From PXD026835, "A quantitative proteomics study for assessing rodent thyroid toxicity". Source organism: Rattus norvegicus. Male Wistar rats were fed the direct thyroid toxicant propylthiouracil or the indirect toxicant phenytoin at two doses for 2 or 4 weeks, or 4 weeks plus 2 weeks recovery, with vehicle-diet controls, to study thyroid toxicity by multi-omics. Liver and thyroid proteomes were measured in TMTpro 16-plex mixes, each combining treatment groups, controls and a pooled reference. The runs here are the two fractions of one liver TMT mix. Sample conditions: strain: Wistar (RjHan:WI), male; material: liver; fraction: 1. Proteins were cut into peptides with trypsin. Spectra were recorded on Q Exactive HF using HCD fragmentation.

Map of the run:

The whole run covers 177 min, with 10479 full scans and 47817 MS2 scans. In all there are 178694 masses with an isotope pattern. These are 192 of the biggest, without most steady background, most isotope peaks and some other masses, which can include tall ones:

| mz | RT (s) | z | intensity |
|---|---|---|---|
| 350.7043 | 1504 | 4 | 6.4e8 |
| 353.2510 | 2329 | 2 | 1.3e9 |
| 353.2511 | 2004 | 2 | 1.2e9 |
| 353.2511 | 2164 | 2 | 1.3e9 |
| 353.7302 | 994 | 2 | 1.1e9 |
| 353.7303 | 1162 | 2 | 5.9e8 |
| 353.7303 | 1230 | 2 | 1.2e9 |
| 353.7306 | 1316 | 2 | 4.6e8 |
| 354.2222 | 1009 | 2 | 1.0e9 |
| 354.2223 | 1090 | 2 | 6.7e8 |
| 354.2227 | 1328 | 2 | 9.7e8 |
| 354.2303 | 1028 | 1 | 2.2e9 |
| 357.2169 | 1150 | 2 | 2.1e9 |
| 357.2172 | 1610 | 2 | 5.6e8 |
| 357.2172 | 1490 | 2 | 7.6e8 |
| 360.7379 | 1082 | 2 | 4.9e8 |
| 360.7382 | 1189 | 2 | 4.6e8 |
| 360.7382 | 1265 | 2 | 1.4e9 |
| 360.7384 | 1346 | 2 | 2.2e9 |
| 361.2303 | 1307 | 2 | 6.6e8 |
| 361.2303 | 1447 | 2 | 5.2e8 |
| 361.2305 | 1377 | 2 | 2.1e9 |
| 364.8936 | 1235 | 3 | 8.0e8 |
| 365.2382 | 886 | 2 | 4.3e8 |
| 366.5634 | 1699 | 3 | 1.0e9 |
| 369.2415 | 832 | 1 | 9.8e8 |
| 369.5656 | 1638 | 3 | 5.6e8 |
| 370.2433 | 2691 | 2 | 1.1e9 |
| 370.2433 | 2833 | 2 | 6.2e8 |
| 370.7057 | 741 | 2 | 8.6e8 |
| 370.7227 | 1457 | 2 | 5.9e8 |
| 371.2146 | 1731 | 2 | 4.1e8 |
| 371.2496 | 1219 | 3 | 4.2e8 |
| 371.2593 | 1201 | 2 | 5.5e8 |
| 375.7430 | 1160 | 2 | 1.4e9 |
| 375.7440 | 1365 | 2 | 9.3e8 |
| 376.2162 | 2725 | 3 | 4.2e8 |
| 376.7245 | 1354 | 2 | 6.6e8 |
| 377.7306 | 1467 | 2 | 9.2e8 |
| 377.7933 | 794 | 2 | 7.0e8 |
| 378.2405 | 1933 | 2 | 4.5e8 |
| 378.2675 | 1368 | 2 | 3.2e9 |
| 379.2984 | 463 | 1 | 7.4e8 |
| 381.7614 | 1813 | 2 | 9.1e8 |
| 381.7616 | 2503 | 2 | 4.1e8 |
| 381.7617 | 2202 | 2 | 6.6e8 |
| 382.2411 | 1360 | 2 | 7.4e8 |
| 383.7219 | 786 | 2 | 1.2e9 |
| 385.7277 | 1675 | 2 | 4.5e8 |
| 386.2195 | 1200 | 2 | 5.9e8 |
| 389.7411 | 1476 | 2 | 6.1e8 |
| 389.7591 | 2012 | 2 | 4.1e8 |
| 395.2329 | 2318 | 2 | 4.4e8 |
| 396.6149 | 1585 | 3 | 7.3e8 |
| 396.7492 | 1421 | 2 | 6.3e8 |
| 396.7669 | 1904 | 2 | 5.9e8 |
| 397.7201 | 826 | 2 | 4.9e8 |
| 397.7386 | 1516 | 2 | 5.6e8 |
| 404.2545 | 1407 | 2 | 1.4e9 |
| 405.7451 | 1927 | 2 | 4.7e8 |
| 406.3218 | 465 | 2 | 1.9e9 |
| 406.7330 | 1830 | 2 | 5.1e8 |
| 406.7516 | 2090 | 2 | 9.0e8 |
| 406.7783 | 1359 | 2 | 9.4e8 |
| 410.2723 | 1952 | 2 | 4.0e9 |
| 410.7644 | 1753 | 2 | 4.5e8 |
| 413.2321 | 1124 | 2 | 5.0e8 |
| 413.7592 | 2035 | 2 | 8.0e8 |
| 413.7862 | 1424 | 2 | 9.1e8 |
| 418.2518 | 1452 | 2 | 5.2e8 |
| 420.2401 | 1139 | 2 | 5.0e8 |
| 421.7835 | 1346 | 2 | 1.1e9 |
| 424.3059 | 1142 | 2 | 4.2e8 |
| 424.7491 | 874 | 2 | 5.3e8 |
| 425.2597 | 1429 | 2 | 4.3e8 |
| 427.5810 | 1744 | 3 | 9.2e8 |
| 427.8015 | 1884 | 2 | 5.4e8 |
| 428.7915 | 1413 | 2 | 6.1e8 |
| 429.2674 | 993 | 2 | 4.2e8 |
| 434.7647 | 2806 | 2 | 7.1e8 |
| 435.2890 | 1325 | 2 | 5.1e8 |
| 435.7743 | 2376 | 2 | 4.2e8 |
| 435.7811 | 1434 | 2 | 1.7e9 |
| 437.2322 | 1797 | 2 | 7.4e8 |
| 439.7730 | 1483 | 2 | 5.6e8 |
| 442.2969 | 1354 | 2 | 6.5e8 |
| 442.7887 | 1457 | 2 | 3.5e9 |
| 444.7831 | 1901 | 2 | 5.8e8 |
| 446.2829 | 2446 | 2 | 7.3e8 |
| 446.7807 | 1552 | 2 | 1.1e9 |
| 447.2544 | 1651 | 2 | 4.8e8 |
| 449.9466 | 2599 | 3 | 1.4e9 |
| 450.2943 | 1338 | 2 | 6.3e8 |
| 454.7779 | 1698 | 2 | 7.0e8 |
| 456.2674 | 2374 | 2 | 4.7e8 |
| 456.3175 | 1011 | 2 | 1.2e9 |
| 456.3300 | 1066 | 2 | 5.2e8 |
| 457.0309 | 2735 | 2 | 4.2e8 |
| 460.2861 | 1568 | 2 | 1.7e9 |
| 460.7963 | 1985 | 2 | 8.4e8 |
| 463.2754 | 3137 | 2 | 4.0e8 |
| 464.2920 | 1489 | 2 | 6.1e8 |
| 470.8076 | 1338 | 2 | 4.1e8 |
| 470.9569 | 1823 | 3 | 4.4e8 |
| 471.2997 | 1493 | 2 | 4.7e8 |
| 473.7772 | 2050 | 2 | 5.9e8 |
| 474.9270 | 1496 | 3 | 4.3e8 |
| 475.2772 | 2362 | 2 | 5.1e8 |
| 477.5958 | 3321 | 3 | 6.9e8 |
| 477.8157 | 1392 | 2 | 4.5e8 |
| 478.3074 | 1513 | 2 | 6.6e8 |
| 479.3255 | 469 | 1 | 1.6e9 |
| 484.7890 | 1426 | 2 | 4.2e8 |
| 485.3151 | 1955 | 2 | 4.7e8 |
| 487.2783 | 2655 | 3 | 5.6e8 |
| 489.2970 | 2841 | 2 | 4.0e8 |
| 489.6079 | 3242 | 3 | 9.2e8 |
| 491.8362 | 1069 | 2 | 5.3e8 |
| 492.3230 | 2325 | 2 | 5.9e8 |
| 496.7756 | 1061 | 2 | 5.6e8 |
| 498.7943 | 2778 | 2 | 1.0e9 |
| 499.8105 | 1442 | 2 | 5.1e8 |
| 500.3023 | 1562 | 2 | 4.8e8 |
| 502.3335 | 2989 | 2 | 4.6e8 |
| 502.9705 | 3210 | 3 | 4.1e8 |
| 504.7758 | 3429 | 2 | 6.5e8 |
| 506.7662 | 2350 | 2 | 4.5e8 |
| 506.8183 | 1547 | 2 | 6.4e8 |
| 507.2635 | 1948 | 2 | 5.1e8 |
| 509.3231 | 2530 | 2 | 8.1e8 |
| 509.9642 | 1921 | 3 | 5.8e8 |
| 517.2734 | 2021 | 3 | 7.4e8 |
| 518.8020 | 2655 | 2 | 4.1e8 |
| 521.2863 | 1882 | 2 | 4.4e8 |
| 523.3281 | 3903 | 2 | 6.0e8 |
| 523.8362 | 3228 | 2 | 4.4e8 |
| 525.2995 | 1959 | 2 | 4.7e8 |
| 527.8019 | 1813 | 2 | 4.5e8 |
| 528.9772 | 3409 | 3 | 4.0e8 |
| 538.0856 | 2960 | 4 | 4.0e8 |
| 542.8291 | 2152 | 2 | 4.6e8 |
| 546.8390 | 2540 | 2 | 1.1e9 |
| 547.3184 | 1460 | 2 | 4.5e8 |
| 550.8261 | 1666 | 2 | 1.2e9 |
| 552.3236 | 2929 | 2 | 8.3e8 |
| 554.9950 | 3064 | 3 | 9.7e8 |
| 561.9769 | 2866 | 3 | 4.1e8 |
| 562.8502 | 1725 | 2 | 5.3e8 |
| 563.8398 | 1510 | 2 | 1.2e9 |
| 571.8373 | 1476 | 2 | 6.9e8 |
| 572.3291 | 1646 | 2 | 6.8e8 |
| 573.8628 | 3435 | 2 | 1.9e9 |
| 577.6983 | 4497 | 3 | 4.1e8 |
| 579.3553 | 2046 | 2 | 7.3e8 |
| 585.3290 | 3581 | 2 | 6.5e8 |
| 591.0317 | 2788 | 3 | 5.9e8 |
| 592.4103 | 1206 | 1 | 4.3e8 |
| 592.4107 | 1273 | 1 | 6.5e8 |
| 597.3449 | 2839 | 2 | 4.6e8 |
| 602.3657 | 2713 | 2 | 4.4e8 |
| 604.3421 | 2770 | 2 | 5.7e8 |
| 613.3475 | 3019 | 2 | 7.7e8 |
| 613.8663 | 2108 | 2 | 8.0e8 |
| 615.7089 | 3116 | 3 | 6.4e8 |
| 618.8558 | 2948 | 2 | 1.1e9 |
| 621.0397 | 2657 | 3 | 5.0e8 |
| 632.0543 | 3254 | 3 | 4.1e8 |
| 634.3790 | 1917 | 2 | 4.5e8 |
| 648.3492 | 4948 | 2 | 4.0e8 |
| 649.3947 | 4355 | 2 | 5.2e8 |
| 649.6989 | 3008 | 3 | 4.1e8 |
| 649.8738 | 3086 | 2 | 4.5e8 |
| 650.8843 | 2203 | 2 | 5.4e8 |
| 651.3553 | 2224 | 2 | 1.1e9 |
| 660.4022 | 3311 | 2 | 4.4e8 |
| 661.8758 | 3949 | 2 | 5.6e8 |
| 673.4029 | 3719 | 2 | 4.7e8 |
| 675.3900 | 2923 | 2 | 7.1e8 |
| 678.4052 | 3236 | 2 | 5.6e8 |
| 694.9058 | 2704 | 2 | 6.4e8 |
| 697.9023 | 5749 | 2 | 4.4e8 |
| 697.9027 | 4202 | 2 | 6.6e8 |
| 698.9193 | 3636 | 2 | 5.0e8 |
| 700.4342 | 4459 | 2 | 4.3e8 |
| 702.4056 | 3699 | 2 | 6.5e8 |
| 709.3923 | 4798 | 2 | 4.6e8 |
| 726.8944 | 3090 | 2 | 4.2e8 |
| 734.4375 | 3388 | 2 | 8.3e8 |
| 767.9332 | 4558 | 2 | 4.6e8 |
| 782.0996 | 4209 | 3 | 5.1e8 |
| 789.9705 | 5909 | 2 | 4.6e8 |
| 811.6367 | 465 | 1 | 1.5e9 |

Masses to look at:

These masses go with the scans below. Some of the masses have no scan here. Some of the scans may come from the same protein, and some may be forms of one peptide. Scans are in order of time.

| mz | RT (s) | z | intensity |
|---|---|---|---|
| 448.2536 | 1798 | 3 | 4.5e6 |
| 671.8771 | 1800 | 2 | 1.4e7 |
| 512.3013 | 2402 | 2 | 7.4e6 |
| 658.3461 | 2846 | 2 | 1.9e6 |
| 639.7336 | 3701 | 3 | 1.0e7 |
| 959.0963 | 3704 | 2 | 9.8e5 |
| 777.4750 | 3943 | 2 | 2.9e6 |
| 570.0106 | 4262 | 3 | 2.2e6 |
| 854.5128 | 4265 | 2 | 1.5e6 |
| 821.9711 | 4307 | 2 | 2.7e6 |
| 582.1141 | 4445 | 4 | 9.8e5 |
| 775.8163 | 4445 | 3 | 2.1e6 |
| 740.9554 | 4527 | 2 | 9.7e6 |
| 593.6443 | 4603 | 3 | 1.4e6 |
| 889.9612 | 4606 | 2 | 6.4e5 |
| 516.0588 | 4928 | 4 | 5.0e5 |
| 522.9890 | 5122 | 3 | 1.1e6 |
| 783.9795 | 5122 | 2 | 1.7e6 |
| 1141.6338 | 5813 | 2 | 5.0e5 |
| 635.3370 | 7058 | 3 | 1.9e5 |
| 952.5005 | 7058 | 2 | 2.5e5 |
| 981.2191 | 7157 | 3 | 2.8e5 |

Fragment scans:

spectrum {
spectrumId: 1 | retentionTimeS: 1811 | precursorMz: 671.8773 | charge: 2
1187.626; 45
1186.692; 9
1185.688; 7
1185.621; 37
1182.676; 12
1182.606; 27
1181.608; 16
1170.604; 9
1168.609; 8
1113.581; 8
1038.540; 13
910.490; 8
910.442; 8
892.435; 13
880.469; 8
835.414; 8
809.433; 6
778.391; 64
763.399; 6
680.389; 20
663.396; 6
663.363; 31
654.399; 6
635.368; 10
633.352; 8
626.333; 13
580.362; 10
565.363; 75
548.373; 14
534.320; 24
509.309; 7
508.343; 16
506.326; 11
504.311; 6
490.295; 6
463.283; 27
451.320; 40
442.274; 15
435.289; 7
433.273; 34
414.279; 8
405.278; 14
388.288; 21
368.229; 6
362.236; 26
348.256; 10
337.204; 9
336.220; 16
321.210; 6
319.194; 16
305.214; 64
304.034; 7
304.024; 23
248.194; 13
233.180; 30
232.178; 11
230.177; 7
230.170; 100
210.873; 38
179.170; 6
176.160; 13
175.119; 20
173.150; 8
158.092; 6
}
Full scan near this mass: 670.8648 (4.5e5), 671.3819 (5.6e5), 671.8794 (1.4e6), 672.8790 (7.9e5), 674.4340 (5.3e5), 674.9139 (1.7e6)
Peak assignments: 305.214 intact tag, 362.236 b1, 435.289 a2, 451.320 y1, 463.283 b2, 506.326 a3, 508.343 y2, 534.320 b3, 565.363 y3, 635.368 a4, 663.363 b4, 680.389 y4, 778.391 b5, 809.433 y5, 835.414 b6, 880.469 y6, 892.435 b7
Candidate peptides:
#1 (+304.21)-GTAEDGGK(+304.21), probability 0.99
Protein: B-cell receptor-associated protein (Bcap31, A0A0G2JXK2)

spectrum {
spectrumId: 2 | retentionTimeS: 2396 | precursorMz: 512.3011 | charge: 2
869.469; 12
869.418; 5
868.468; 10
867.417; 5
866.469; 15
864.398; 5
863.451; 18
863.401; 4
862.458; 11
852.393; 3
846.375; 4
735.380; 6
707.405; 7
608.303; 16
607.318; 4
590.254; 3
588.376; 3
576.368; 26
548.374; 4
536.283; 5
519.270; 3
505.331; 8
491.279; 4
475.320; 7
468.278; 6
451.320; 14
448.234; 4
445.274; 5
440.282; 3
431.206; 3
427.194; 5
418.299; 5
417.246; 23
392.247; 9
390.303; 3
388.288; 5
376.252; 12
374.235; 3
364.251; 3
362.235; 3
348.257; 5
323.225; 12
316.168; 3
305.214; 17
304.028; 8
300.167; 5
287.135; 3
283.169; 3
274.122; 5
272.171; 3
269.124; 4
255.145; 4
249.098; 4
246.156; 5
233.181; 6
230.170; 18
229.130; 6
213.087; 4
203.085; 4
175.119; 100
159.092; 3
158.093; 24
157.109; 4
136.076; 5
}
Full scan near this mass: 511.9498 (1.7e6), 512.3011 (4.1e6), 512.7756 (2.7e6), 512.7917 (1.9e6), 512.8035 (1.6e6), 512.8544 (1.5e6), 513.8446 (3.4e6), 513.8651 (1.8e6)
Peak assignments: 157.109 y1-H2O, 158.093 y1-NH3, 175.119 y1, 229.130 y2-NH3, 246.156 y2, 274.122 AMA internal, 300.167 y3-NH3, 305.214 intact tag, 316.168 IAM internal, 364.251 a1, 392.247 b1, 431.206 y4-NH3, 448.234 y4, 505.331 b2, 519.270 y5, 548.374 a3, 576.368 b3, 707.405 b4
Candidate peptides:
#1 (+304.21)-SIAMAAR, probability 0.99
Protein: Myosin-9 (Myh9, Q62812)

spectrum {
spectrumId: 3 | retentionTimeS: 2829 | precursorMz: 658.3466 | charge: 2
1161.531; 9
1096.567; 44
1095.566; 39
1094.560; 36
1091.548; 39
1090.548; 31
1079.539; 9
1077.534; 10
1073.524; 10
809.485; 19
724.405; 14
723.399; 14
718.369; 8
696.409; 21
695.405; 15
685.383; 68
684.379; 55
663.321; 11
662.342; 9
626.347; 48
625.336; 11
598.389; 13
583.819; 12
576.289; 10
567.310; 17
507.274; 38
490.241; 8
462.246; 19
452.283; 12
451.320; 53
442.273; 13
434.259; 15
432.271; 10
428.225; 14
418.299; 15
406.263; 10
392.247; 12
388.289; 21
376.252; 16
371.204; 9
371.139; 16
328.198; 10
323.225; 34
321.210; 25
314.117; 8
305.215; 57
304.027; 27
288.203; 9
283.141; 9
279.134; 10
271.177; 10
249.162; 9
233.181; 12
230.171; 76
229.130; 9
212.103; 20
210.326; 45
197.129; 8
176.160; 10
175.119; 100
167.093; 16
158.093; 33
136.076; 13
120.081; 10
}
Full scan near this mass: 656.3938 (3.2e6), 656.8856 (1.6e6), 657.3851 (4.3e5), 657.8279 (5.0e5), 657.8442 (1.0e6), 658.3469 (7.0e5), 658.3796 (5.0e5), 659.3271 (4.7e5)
Peak assignments: 120.081 immonium F, 158.093 y1-NH3, 175.119 y1, 229.130 y2-NH3, 305.215 intact tag, 428.225 y4-NH3, 452.283 b1, 567.310 b2, 684.379 y7-CH4SO, 685.383 y7-CH4SO 13C, 695.405 a4, 696.409 a4 13C, 723.399 b4, 724.405 b4 13C
Candidate peptides:
#1 (+304.21)-FDGVM(+15.99)QAAR picked at isotope +1, probability 0.65
Protein: Hydroxymethylglutaryl-CoA lyase, mitochondrial (Hmgcl, P97519), if the peptide is right

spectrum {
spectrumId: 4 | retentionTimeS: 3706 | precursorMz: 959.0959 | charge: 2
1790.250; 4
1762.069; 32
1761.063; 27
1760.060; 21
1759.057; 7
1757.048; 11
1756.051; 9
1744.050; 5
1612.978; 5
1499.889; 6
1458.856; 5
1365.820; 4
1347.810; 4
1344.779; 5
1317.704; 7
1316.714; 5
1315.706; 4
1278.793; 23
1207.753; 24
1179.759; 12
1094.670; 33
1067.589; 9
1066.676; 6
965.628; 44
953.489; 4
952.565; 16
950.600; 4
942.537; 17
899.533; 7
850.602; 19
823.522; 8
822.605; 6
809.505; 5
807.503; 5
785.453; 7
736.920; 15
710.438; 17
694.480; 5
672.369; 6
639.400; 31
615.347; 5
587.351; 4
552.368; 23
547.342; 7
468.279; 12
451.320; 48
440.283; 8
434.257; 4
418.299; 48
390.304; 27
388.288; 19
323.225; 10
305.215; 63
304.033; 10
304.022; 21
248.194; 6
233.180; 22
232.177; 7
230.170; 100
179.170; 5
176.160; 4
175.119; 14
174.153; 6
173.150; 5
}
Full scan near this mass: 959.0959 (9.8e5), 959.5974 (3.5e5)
Peak assignments: 305.215 intact tag, 390.304 a1, 418.299 b1, 451.320 y1, 552.368 y2, 639.400 y3, 710.438 y4, 822.605 a2, 823.522 y5, 850.602 b2, 952.565 y6, 965.628 b3, 1066.676 a4, 1067.589 y7, 1094.670 b4, 1179.759 a5, 1207.753 b5, 1278.793 b6, 1347.810 b7-H2O, 1365.820 b7, 1499.889 y8
Candidate peptides:
#1 (+304.21)-LK(+304.21)DELASTK(+304.21), probability 0.99
Protein: B-cell receptor-associated protein (Bcap31, A0A0G2JXK2)

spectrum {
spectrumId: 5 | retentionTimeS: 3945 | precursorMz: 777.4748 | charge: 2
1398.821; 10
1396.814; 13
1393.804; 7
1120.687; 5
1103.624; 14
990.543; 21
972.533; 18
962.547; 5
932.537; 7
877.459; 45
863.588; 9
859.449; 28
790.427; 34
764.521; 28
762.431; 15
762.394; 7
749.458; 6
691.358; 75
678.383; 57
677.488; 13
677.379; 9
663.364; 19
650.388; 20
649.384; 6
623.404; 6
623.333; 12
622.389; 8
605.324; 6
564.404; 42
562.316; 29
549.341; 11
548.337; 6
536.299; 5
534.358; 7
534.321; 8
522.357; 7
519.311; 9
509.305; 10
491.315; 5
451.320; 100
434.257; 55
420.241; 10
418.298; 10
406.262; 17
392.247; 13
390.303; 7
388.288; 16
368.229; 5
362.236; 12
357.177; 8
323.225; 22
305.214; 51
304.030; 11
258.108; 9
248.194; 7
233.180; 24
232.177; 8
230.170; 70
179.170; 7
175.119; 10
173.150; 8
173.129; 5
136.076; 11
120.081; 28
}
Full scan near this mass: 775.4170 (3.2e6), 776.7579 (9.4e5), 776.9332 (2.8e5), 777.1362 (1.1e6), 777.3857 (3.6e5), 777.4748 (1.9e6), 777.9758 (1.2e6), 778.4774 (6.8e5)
Peak assignments: 258.108 QE internal, 305.214 intact tag, 357.177 QEV internal, 406.262 a1, 434.257 b1, 451.320 y1, 534.321 a2, 562.316 b2, 564.404 y2, 663.364 a3, 677.488 y3, 691.358 b3, 762.431 a4, 764.521 y4, 790.427 b4, 859.449 b5-H2O, 863.588 y5, 877.459 b5, 962.547 a6, 972.533 b6-H2O, 990.543 b6, 1103.624 b7, 1120.687 y7
Candidate peptides:
#1 (+304.21)-EQEVSILK(+304.21), probability 0.99
Protein: Myosin-9 (Myh9, Q62812)

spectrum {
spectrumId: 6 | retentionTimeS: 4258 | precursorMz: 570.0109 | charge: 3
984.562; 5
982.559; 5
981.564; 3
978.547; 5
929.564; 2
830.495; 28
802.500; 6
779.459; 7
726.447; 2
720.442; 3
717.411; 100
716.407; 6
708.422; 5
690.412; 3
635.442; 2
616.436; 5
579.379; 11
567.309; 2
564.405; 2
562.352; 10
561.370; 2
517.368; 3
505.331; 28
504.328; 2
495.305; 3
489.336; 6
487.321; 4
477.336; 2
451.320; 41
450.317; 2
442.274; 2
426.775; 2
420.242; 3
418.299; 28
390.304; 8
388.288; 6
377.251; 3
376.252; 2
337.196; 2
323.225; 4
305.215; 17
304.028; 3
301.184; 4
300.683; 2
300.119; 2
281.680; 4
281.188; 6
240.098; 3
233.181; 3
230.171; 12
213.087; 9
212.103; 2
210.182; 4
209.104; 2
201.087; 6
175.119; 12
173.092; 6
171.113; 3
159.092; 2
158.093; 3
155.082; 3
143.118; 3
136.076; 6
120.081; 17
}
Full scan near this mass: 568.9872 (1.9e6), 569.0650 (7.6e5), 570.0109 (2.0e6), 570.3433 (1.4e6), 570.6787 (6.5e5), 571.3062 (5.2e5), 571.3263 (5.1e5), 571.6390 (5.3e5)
Peak assignments: 143.118 VA-CO internal, 171.113 VA internal, 173.092 AE-CO internal, 201.087 AE internal, 213.087 PD internal, 281.680 y2-NH3++, 300.119 SPD internal, 305.215 intact tag, 390.304 a1, 418.299 b1, 451.320 y1, 477.336 a2, 487.321 b2-H2O, 505.331 b2, 561.370 y2-H2O, 562.352 y2-NH3, 579.379 y2, 690.412 y3-H2O, 708.422 y3, 717.411 b4, 779.459 y4, 802.500 a5, 830.495 b5, 929.564 b6
Candidate peptides:
#1 (+304.21)-LSPDIVAEQK(+304.21), probability 0.99
Protein: NAD(P)H dehydrogenase [quinone] 1 (Nqo1, P05982)

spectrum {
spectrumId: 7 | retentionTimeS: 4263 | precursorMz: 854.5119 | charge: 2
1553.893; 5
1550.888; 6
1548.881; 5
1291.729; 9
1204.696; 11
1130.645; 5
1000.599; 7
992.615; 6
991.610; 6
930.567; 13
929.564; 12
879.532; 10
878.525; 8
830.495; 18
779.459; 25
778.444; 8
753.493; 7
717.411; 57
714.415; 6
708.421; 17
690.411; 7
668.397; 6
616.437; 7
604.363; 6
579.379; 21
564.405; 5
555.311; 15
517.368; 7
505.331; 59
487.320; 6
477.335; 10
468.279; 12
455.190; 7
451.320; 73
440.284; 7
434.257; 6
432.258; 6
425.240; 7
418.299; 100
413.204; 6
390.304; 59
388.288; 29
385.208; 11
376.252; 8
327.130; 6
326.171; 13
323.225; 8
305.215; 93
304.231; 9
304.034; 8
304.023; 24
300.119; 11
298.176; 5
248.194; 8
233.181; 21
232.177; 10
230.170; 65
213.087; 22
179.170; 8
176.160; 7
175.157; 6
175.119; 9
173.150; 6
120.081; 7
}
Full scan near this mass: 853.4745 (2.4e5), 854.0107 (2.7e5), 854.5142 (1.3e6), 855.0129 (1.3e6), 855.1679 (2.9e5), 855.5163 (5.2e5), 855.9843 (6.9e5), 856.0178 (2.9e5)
Same neutral mass as scan 6, at another charge and at about the same time. Shared peaks include that scan's b2, b4, b5, b6, y1, y2, y3 and y4.
Peak assignments: 213.087 PD internal, 300.119 SPD internal, 305.215 intact tag, 326.171 PDI internal, 390.304 a1, 413.204 SPDI internal, 418.299 b1, 425.240 PDIV internal, 451.320 y1, 477.335 a2, 487.320 b2-H2O, 505.331 b2, 579.379 y2, 690.411 y3-H2O, 708.421 y3, 717.411 b4, 779.459 y4, 830.495 b5, 878.525 y5, 929.564 b6, 930.567 b6 13C, 991.610 y6, 992.615 y6 13C, 1000.599 b7
Candidate peptides:
#1 (+304.21)-LSPDIVAEQK(+304.21), probability 0.99
Protein: NAD(P)H dehydrogenase [quinone] 1 (Nqo1, P05982)

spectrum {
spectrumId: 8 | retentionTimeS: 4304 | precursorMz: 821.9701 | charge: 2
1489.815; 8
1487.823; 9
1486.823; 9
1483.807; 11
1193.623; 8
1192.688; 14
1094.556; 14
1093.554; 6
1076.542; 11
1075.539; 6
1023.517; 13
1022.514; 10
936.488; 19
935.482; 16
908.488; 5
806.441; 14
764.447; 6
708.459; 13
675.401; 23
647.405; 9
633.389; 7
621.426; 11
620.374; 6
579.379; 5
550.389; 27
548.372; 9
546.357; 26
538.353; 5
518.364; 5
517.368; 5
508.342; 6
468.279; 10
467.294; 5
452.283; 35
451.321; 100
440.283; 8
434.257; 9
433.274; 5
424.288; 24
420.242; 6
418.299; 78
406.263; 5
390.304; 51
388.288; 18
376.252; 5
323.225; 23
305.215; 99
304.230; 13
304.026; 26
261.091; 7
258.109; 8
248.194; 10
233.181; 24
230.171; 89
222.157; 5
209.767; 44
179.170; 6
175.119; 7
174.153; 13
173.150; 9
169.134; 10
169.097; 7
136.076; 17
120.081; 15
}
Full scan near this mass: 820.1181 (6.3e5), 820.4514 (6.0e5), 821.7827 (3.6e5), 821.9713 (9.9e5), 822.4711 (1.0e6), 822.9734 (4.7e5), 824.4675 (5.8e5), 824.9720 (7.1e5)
Peak assignments: 305.215 intact tag, 390.304 a1, 418.299 b1, 451.321 y1, 518.364 a2, 546.357 b2, 550.389 y2, 621.426 y3, 647.405 a3, 675.401 b3, 708.459 y4, 806.441 b4, 935.482 b5, 1022.514 b6, 1075.539 b7-H2O, 1093.554 b7
Candidate peptides:
#1 (+304.21)-LQEMESAVK(+304.21), probability 0.99
Protein: Myosin-9 (Myh9, Q62812)

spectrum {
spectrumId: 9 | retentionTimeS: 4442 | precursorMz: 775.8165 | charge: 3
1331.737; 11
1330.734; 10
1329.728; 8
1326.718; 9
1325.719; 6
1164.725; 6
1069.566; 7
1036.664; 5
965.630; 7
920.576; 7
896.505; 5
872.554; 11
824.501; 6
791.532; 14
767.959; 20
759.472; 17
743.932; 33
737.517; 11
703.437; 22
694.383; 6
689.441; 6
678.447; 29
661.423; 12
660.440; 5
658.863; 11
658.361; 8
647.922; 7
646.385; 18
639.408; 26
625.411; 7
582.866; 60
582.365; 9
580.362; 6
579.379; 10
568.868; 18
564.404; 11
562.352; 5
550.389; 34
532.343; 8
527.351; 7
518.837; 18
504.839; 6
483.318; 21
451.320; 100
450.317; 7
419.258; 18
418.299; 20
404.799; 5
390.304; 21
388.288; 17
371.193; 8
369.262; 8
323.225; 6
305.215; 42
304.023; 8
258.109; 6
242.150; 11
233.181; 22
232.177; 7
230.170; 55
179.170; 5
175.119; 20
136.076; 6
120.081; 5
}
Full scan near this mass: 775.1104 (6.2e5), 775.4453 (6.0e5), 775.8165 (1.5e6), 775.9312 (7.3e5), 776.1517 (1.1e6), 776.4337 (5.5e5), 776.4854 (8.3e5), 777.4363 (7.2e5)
Peak assignments: 242.150 QL internal, 258.109 QE internal, 305.215 intact tag, 369.262 b1++, 371.193 LQE internal, 451.320 y1, 483.318 b3++, 518.837 b4++, 550.389 y2, 582.866 b5++, 639.408 b6++, 660.440 y3-H2O, 661.423 y3-NH3, 678.447 y3, 703.437 b7++, 737.517 b1, 767.959 b8++, 791.532 y4, 824.501 b9++, 920.576 y5, 965.630 b3, 1036.664 b4, 1164.725 b5
Candidate peptides:
#1 (+304.21)-K(+304.21)VEAQLQELQVK(+304.21), probability 0.99
Protein: Myosin-9 (Myh9, Q62812)

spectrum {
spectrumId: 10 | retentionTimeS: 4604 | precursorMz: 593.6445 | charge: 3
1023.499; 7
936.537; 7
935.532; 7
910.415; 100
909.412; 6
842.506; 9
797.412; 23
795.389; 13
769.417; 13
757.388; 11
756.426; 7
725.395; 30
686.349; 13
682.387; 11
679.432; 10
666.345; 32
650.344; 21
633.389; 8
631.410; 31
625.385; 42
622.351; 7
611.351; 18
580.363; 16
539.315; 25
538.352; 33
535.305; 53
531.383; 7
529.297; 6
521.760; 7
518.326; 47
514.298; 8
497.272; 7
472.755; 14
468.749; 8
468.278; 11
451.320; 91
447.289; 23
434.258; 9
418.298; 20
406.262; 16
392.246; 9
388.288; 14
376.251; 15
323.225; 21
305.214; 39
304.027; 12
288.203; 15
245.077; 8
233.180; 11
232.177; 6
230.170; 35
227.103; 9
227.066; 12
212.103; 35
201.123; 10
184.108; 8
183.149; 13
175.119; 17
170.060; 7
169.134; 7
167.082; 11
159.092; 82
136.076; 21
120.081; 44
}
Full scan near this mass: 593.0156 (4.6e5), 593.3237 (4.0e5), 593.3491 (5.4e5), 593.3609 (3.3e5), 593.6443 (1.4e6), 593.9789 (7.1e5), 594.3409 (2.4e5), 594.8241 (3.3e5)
Peak assignments: 305.214 intact tag, 406.262 b1, 451.320 y1, 535.305 b2, 538.352 y2, 625.385 y3, 666.345 b3, 756.426 y4, 795.389 b4, 910.415 b5, 1023.499 b6
Candidate peptides:
#1 (+304.21)-TEMEDLMSSK(+304.21), probability 0.99
Protein: Myosin-9 (Myh9, Q62812)

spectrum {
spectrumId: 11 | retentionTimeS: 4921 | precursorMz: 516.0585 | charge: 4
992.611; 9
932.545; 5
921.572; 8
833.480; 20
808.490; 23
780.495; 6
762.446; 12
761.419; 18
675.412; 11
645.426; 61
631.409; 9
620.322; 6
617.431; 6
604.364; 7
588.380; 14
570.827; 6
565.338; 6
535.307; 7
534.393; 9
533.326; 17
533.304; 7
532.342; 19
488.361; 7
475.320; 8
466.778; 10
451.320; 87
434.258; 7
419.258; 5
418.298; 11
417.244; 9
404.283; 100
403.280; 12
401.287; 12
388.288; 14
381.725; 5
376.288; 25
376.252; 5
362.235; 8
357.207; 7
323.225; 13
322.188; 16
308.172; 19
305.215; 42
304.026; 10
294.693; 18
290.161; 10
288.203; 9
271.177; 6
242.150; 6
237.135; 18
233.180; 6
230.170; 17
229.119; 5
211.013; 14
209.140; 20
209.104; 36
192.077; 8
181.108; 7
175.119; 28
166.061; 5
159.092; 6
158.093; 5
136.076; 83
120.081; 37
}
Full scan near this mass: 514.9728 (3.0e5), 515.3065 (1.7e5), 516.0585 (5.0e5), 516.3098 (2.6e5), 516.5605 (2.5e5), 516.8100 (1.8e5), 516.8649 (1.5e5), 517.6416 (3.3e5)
Peak assignments: 136.076 immonium Y, 181.108 AH-CO internal, 209.104 AH internal, 209.140 HV-CO internal, 237.135 HV internal, 242.150 IQ internal, 294.693 y2++, 305.215 intact tag, 308.172 AHV internal, 322.188 LAH internal, 357.207 y7+++, 376.288 a1, 381.725 y4++, 404.283 b1, 417.244 y5++, 451.320 y1, 466.778 y6++, 535.307 y7++, 565.338 b7++, 570.827 y8++, 588.380 y2, 617.431 a3, 645.426 b3, 675.412 y3, 762.446 y4, 780.495 a4, 808.490 b4, 833.480 y5, 921.572 b5, 932.545 y6, 992.611 b6
Candidate peptides:
#1 (+304.21)-VIQYLAHVASSHK(+304.21), probability 0.98
Protein: Myosin-9 (Myh9, Q62812) (or a close relative)

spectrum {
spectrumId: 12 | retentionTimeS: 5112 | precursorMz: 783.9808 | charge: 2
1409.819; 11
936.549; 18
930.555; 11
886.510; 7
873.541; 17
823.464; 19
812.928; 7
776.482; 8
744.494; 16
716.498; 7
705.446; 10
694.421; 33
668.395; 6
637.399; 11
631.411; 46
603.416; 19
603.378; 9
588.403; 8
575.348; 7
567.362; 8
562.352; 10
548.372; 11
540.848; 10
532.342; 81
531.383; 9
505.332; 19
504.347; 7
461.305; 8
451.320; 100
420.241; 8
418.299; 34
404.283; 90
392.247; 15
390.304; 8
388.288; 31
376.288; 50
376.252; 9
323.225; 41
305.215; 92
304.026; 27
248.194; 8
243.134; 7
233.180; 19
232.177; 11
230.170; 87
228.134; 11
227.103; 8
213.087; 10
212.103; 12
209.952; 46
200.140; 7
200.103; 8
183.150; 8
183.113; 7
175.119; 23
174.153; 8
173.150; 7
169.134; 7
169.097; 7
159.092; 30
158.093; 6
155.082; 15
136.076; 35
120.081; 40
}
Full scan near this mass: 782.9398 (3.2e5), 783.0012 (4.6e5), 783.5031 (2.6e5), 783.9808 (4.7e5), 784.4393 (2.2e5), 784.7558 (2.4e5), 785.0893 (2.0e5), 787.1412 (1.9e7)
Peak assignments: 159.092 immonium W, 200.140 QV-CO internal, 228.134 QV internal, 243.134 LE internal, 305.215 intact tag, 376.288 a1, 404.283 b1, 451.320 y1, 504.347 a2, 532.342 b2, 603.416 a3, 631.411 b3, 637.399 y2, 694.421 y3, 716.498 a4, 744.494 b4, 823.464 y4, 873.541 b5, 930.555 b6, 936.549 y5
Candidate peptides:
#1 (+304.21)-VQVLEGWK(+304.21), probability 0.99
Protein: NAD(P)H dehydrogenase [quinone] 1 (Nqo1, P05982)

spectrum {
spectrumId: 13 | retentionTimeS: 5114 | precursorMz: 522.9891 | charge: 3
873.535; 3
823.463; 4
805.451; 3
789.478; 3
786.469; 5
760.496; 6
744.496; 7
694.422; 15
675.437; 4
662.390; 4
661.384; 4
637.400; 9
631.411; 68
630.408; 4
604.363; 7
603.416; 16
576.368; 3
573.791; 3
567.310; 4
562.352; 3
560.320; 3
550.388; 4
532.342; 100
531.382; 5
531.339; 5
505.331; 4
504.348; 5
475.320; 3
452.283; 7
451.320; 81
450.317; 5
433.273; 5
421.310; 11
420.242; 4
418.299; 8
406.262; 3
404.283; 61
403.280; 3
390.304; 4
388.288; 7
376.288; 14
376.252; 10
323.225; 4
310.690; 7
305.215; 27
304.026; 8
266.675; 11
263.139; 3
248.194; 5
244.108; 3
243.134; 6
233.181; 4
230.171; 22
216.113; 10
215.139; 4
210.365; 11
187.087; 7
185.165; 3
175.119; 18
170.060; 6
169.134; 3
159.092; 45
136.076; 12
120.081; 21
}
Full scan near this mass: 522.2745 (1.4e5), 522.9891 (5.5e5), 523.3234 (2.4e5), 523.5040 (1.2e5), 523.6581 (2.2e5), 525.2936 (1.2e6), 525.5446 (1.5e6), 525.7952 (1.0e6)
Same neutral mass as scan 12, at another charge and at about the same time. Shared peaks include that scan's b2, b3, b4, b5, y1, y2, y3 and y4.
Peak assignments: 159.092 immonium W, 215.139 LE-CO internal, 216.113 GW-CO internal, 243.134 LE internal, 244.108 GW internal, 305.215 intact tag, 310.690 y2-NH3++, 376.288 a1, 404.283 b1, 451.320 y1, 504.348 a2, 532.342 b2, 603.416 a3, 631.411 b3, 637.400 y2, 694.422 y3, 744.496 b4, 805.451 y4-H2O, 823.463 y4, 873.535 b5
Candidate peptides:
#1 (+304.21)-VQVLEGWK(+304.21), probability 0.99
Protein: NAD(P)H dehydrogenase [quinone] 1 (Nqo1, P05982)

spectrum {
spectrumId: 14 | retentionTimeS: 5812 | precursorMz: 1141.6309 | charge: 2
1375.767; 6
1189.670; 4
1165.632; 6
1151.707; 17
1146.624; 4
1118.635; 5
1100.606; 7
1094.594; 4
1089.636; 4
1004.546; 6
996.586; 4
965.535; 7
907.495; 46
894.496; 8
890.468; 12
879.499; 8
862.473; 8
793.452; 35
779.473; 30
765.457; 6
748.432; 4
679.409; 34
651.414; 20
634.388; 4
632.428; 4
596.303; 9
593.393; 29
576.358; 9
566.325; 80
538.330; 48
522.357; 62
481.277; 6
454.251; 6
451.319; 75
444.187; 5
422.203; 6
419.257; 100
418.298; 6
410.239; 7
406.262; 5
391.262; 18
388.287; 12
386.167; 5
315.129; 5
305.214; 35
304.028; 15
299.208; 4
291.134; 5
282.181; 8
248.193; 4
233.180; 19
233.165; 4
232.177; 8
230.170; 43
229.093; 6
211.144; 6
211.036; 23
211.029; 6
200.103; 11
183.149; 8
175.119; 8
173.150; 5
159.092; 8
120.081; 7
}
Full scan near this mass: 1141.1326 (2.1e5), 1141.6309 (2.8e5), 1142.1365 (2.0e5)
Peak assignments: 120.081 immonium F, 159.092 immonium W, 183.149 PL-CO internal, 211.144 PL internal, 229.093 NN internal, 282.181 PLA internal, 305.214 intact tag, 391.262 a1, 419.257 b1, 444.187 ADWA internal, 451.319 y1, 522.357 y2, 538.330 a2, 566.325 b2, 593.393 y3, 651.414 a3, 679.409 b3, 765.457 a4, 779.473 y4, 793.452 b4, 879.499 a5, 890.468 b5-NH3, 894.496 y5, 907.495 b5, 965.535 y6, 1004.546 b6, 1100.606 b7-NH3
Candidate peptides:
#1 (+304.21)-NFINNPLAQ(+0.98)ADWAAK(+304.21), probability 0.85
#2 (+304.21)-NFINNPLAQADWAAK(+304.21) picked at isotope +1, probability 0.15
The 1 Da shift has two readings: isotope or deamidation.
Protein: a variant or close relative of Myosin-9 (Myh9, Q62812)

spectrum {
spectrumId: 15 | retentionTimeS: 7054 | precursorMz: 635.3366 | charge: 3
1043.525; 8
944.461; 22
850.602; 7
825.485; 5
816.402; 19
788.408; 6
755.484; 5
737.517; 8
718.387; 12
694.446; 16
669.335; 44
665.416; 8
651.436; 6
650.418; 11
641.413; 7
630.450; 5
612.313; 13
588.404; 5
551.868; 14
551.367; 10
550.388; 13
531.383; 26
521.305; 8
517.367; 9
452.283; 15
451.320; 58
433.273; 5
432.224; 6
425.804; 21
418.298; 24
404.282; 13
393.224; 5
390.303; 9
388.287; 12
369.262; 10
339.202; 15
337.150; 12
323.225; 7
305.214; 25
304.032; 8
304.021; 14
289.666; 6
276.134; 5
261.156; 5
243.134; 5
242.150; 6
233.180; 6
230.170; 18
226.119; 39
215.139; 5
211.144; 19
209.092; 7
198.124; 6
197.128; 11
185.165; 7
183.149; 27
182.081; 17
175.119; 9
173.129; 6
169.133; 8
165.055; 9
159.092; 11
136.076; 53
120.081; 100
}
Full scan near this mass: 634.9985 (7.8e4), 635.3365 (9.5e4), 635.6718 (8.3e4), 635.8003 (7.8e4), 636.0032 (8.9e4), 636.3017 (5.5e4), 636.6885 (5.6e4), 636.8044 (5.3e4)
Peak assignments: 120.081 immonium F, 136.076 immonium Y, 182.081 y1, 305.214 intact tag, 339.202 PQL internal, 432.224 GFQV internal, 452.283 b1, 612.313 b2, 669.335 b3, 788.408 a4, 816.402 b4, 944.461 b5, 1043.525 b6
Candidate peptides:
#1 (+304.21)-FC(+57.02)GFQVLEPQLVY, probability 0.99
Protein: NAD(P)H dehydrogenase [quinone] 1 (Nqo1, P05982)

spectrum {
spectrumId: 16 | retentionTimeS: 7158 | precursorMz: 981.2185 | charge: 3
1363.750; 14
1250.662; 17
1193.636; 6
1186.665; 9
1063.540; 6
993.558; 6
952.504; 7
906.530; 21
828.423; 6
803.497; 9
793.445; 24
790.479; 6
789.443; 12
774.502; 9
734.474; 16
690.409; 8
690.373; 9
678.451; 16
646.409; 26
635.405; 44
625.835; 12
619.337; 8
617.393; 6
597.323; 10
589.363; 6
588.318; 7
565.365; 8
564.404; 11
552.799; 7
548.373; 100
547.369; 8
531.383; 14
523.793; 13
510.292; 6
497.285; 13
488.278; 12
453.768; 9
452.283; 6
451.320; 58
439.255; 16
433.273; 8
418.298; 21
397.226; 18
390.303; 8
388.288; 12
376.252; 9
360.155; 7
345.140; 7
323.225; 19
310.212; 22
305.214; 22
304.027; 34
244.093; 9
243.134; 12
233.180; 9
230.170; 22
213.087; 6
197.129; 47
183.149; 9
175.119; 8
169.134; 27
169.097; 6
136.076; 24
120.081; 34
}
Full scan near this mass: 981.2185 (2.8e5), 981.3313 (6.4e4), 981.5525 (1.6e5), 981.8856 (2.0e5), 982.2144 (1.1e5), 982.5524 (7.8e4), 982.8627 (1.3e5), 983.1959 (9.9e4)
Peak assignments: 120.081 immonium F, 169.134 PV-CO internal, 197.129 PV internal, 243.134 IE internal, 305.214 intact tag, 310.212 LPV internal, 345.140 SEAG internal, 390.303 a1, 418.298 b1, 439.255 PVIE internal, 451.320 y1, 510.292 PVIEA internal, 531.383 b2, 548.373 y2, 617.393 y3-H2O, 635.405 y3, 646.409 b3, 734.474 y4, 793.445 b4, 906.530 b5, 993.558 b6, 1186.665 b9-CH4SO, 1193.636 b8, 1250.662 b9, 1363.750 b10
Candidate peptides:
#1 (+304.21)-LIDM(+15.99)LSEAGLPVIEATSFVSPK(+304.21), probability 0.99
Protein: Hydroxymethylglutaryl-CoA lyase, mitochondrial (Hmgcl, P97519)

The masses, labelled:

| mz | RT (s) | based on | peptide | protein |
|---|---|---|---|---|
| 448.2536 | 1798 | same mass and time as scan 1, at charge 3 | (+304.21)-GTAEDGGK(+304.21) | Bcap31 |
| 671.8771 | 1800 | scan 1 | (+304.21)-GTAEDGGK(+304.21) | Bcap31 |
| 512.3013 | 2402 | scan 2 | (+304.21)-SIAMAAR | Myh9 |
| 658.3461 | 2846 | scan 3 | (+304.21)-FDGVM(+15.99)QAAR picked at isotope +1 (uncertain) | Hmgcl, if the peptide is right |
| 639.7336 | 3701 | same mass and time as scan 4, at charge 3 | (+304.21)-LK(+304.21)DELASTK(+304.21) | Bcap31 |
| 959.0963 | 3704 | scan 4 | (+304.21)-LK(+304.21)DELASTK(+304.21) | Bcap31 |
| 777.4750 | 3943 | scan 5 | (+304.21)-EQEVSILK(+304.21) | Myh9 |
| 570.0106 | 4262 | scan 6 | (+304.21)-LSPDIVAEQK(+304.21) | Nqo1 |
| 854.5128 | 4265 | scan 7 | (+304.21)-LSPDIVAEQK(+304.21) | Nqo1 |
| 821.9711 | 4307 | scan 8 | (+304.21)-LQEMESAVK(+304.21) | Myh9 |
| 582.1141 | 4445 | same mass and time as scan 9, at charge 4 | (+304.21)-K(+304.21)VEAQLQELQVK(+304.21) | Myh9 |
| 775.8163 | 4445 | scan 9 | (+304.21)-K(+304.21)VEAQLQELQVK(+304.21) | Myh9 |
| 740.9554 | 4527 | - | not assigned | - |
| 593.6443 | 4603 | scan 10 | (+304.21)-TEMEDLMSSK(+304.21) | Myh9 |
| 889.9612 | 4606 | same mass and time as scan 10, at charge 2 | (+304.21)-TEMEDLMSSK(+304.21) | Myh9 |
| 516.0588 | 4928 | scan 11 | (+304.21)-VIQYLAHVASSHK(+304.21) | Myh9 (or a close relative) |
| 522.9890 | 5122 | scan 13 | (+304.21)-VQVLEGWK(+304.21) | Nqo1 |
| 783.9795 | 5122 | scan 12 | (+304.21)-VQVLEGWK(+304.21) | Nqo1 |
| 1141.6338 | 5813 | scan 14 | (+304.21)-NFINNPLAQ(+0.98)ADWAAK(+304.21) | a variant or close relative of Myh9 |
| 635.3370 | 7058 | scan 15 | (+304.21)-FC(+57.02)GFQVLEPQLVY | Nqo1 |
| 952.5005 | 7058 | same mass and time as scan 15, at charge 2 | (+304.21)-FC(+57.02)GFQVLEPQLVY | Nqo1 |
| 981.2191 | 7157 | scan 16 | (+304.21)-LIDM(+15.99)LSEAGLPVIEATSFVSPK(+304.21) | Hmgcl |

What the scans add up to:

- Scans 1 and 4: 2 peptides of B-cell receptor-associated protein (Bcap31, A0A0G2JXK2). These scans cover residues 194-201 and 224-232 of its 279 residues.
- Scans 2, 5, 8, 9, 10, 11 and 14: 7 peptides of Myosin-9 (Myh9, Q62812) or of its close relatives.
- Scans 6, 7, 12, 13 and 15: 3 peptides of NAD(P)H dehydrogenase [quinone] 1 (Nqo1, P05982). These scans cover residues 81-90, 179-191 and 202-209 of its 274 residues.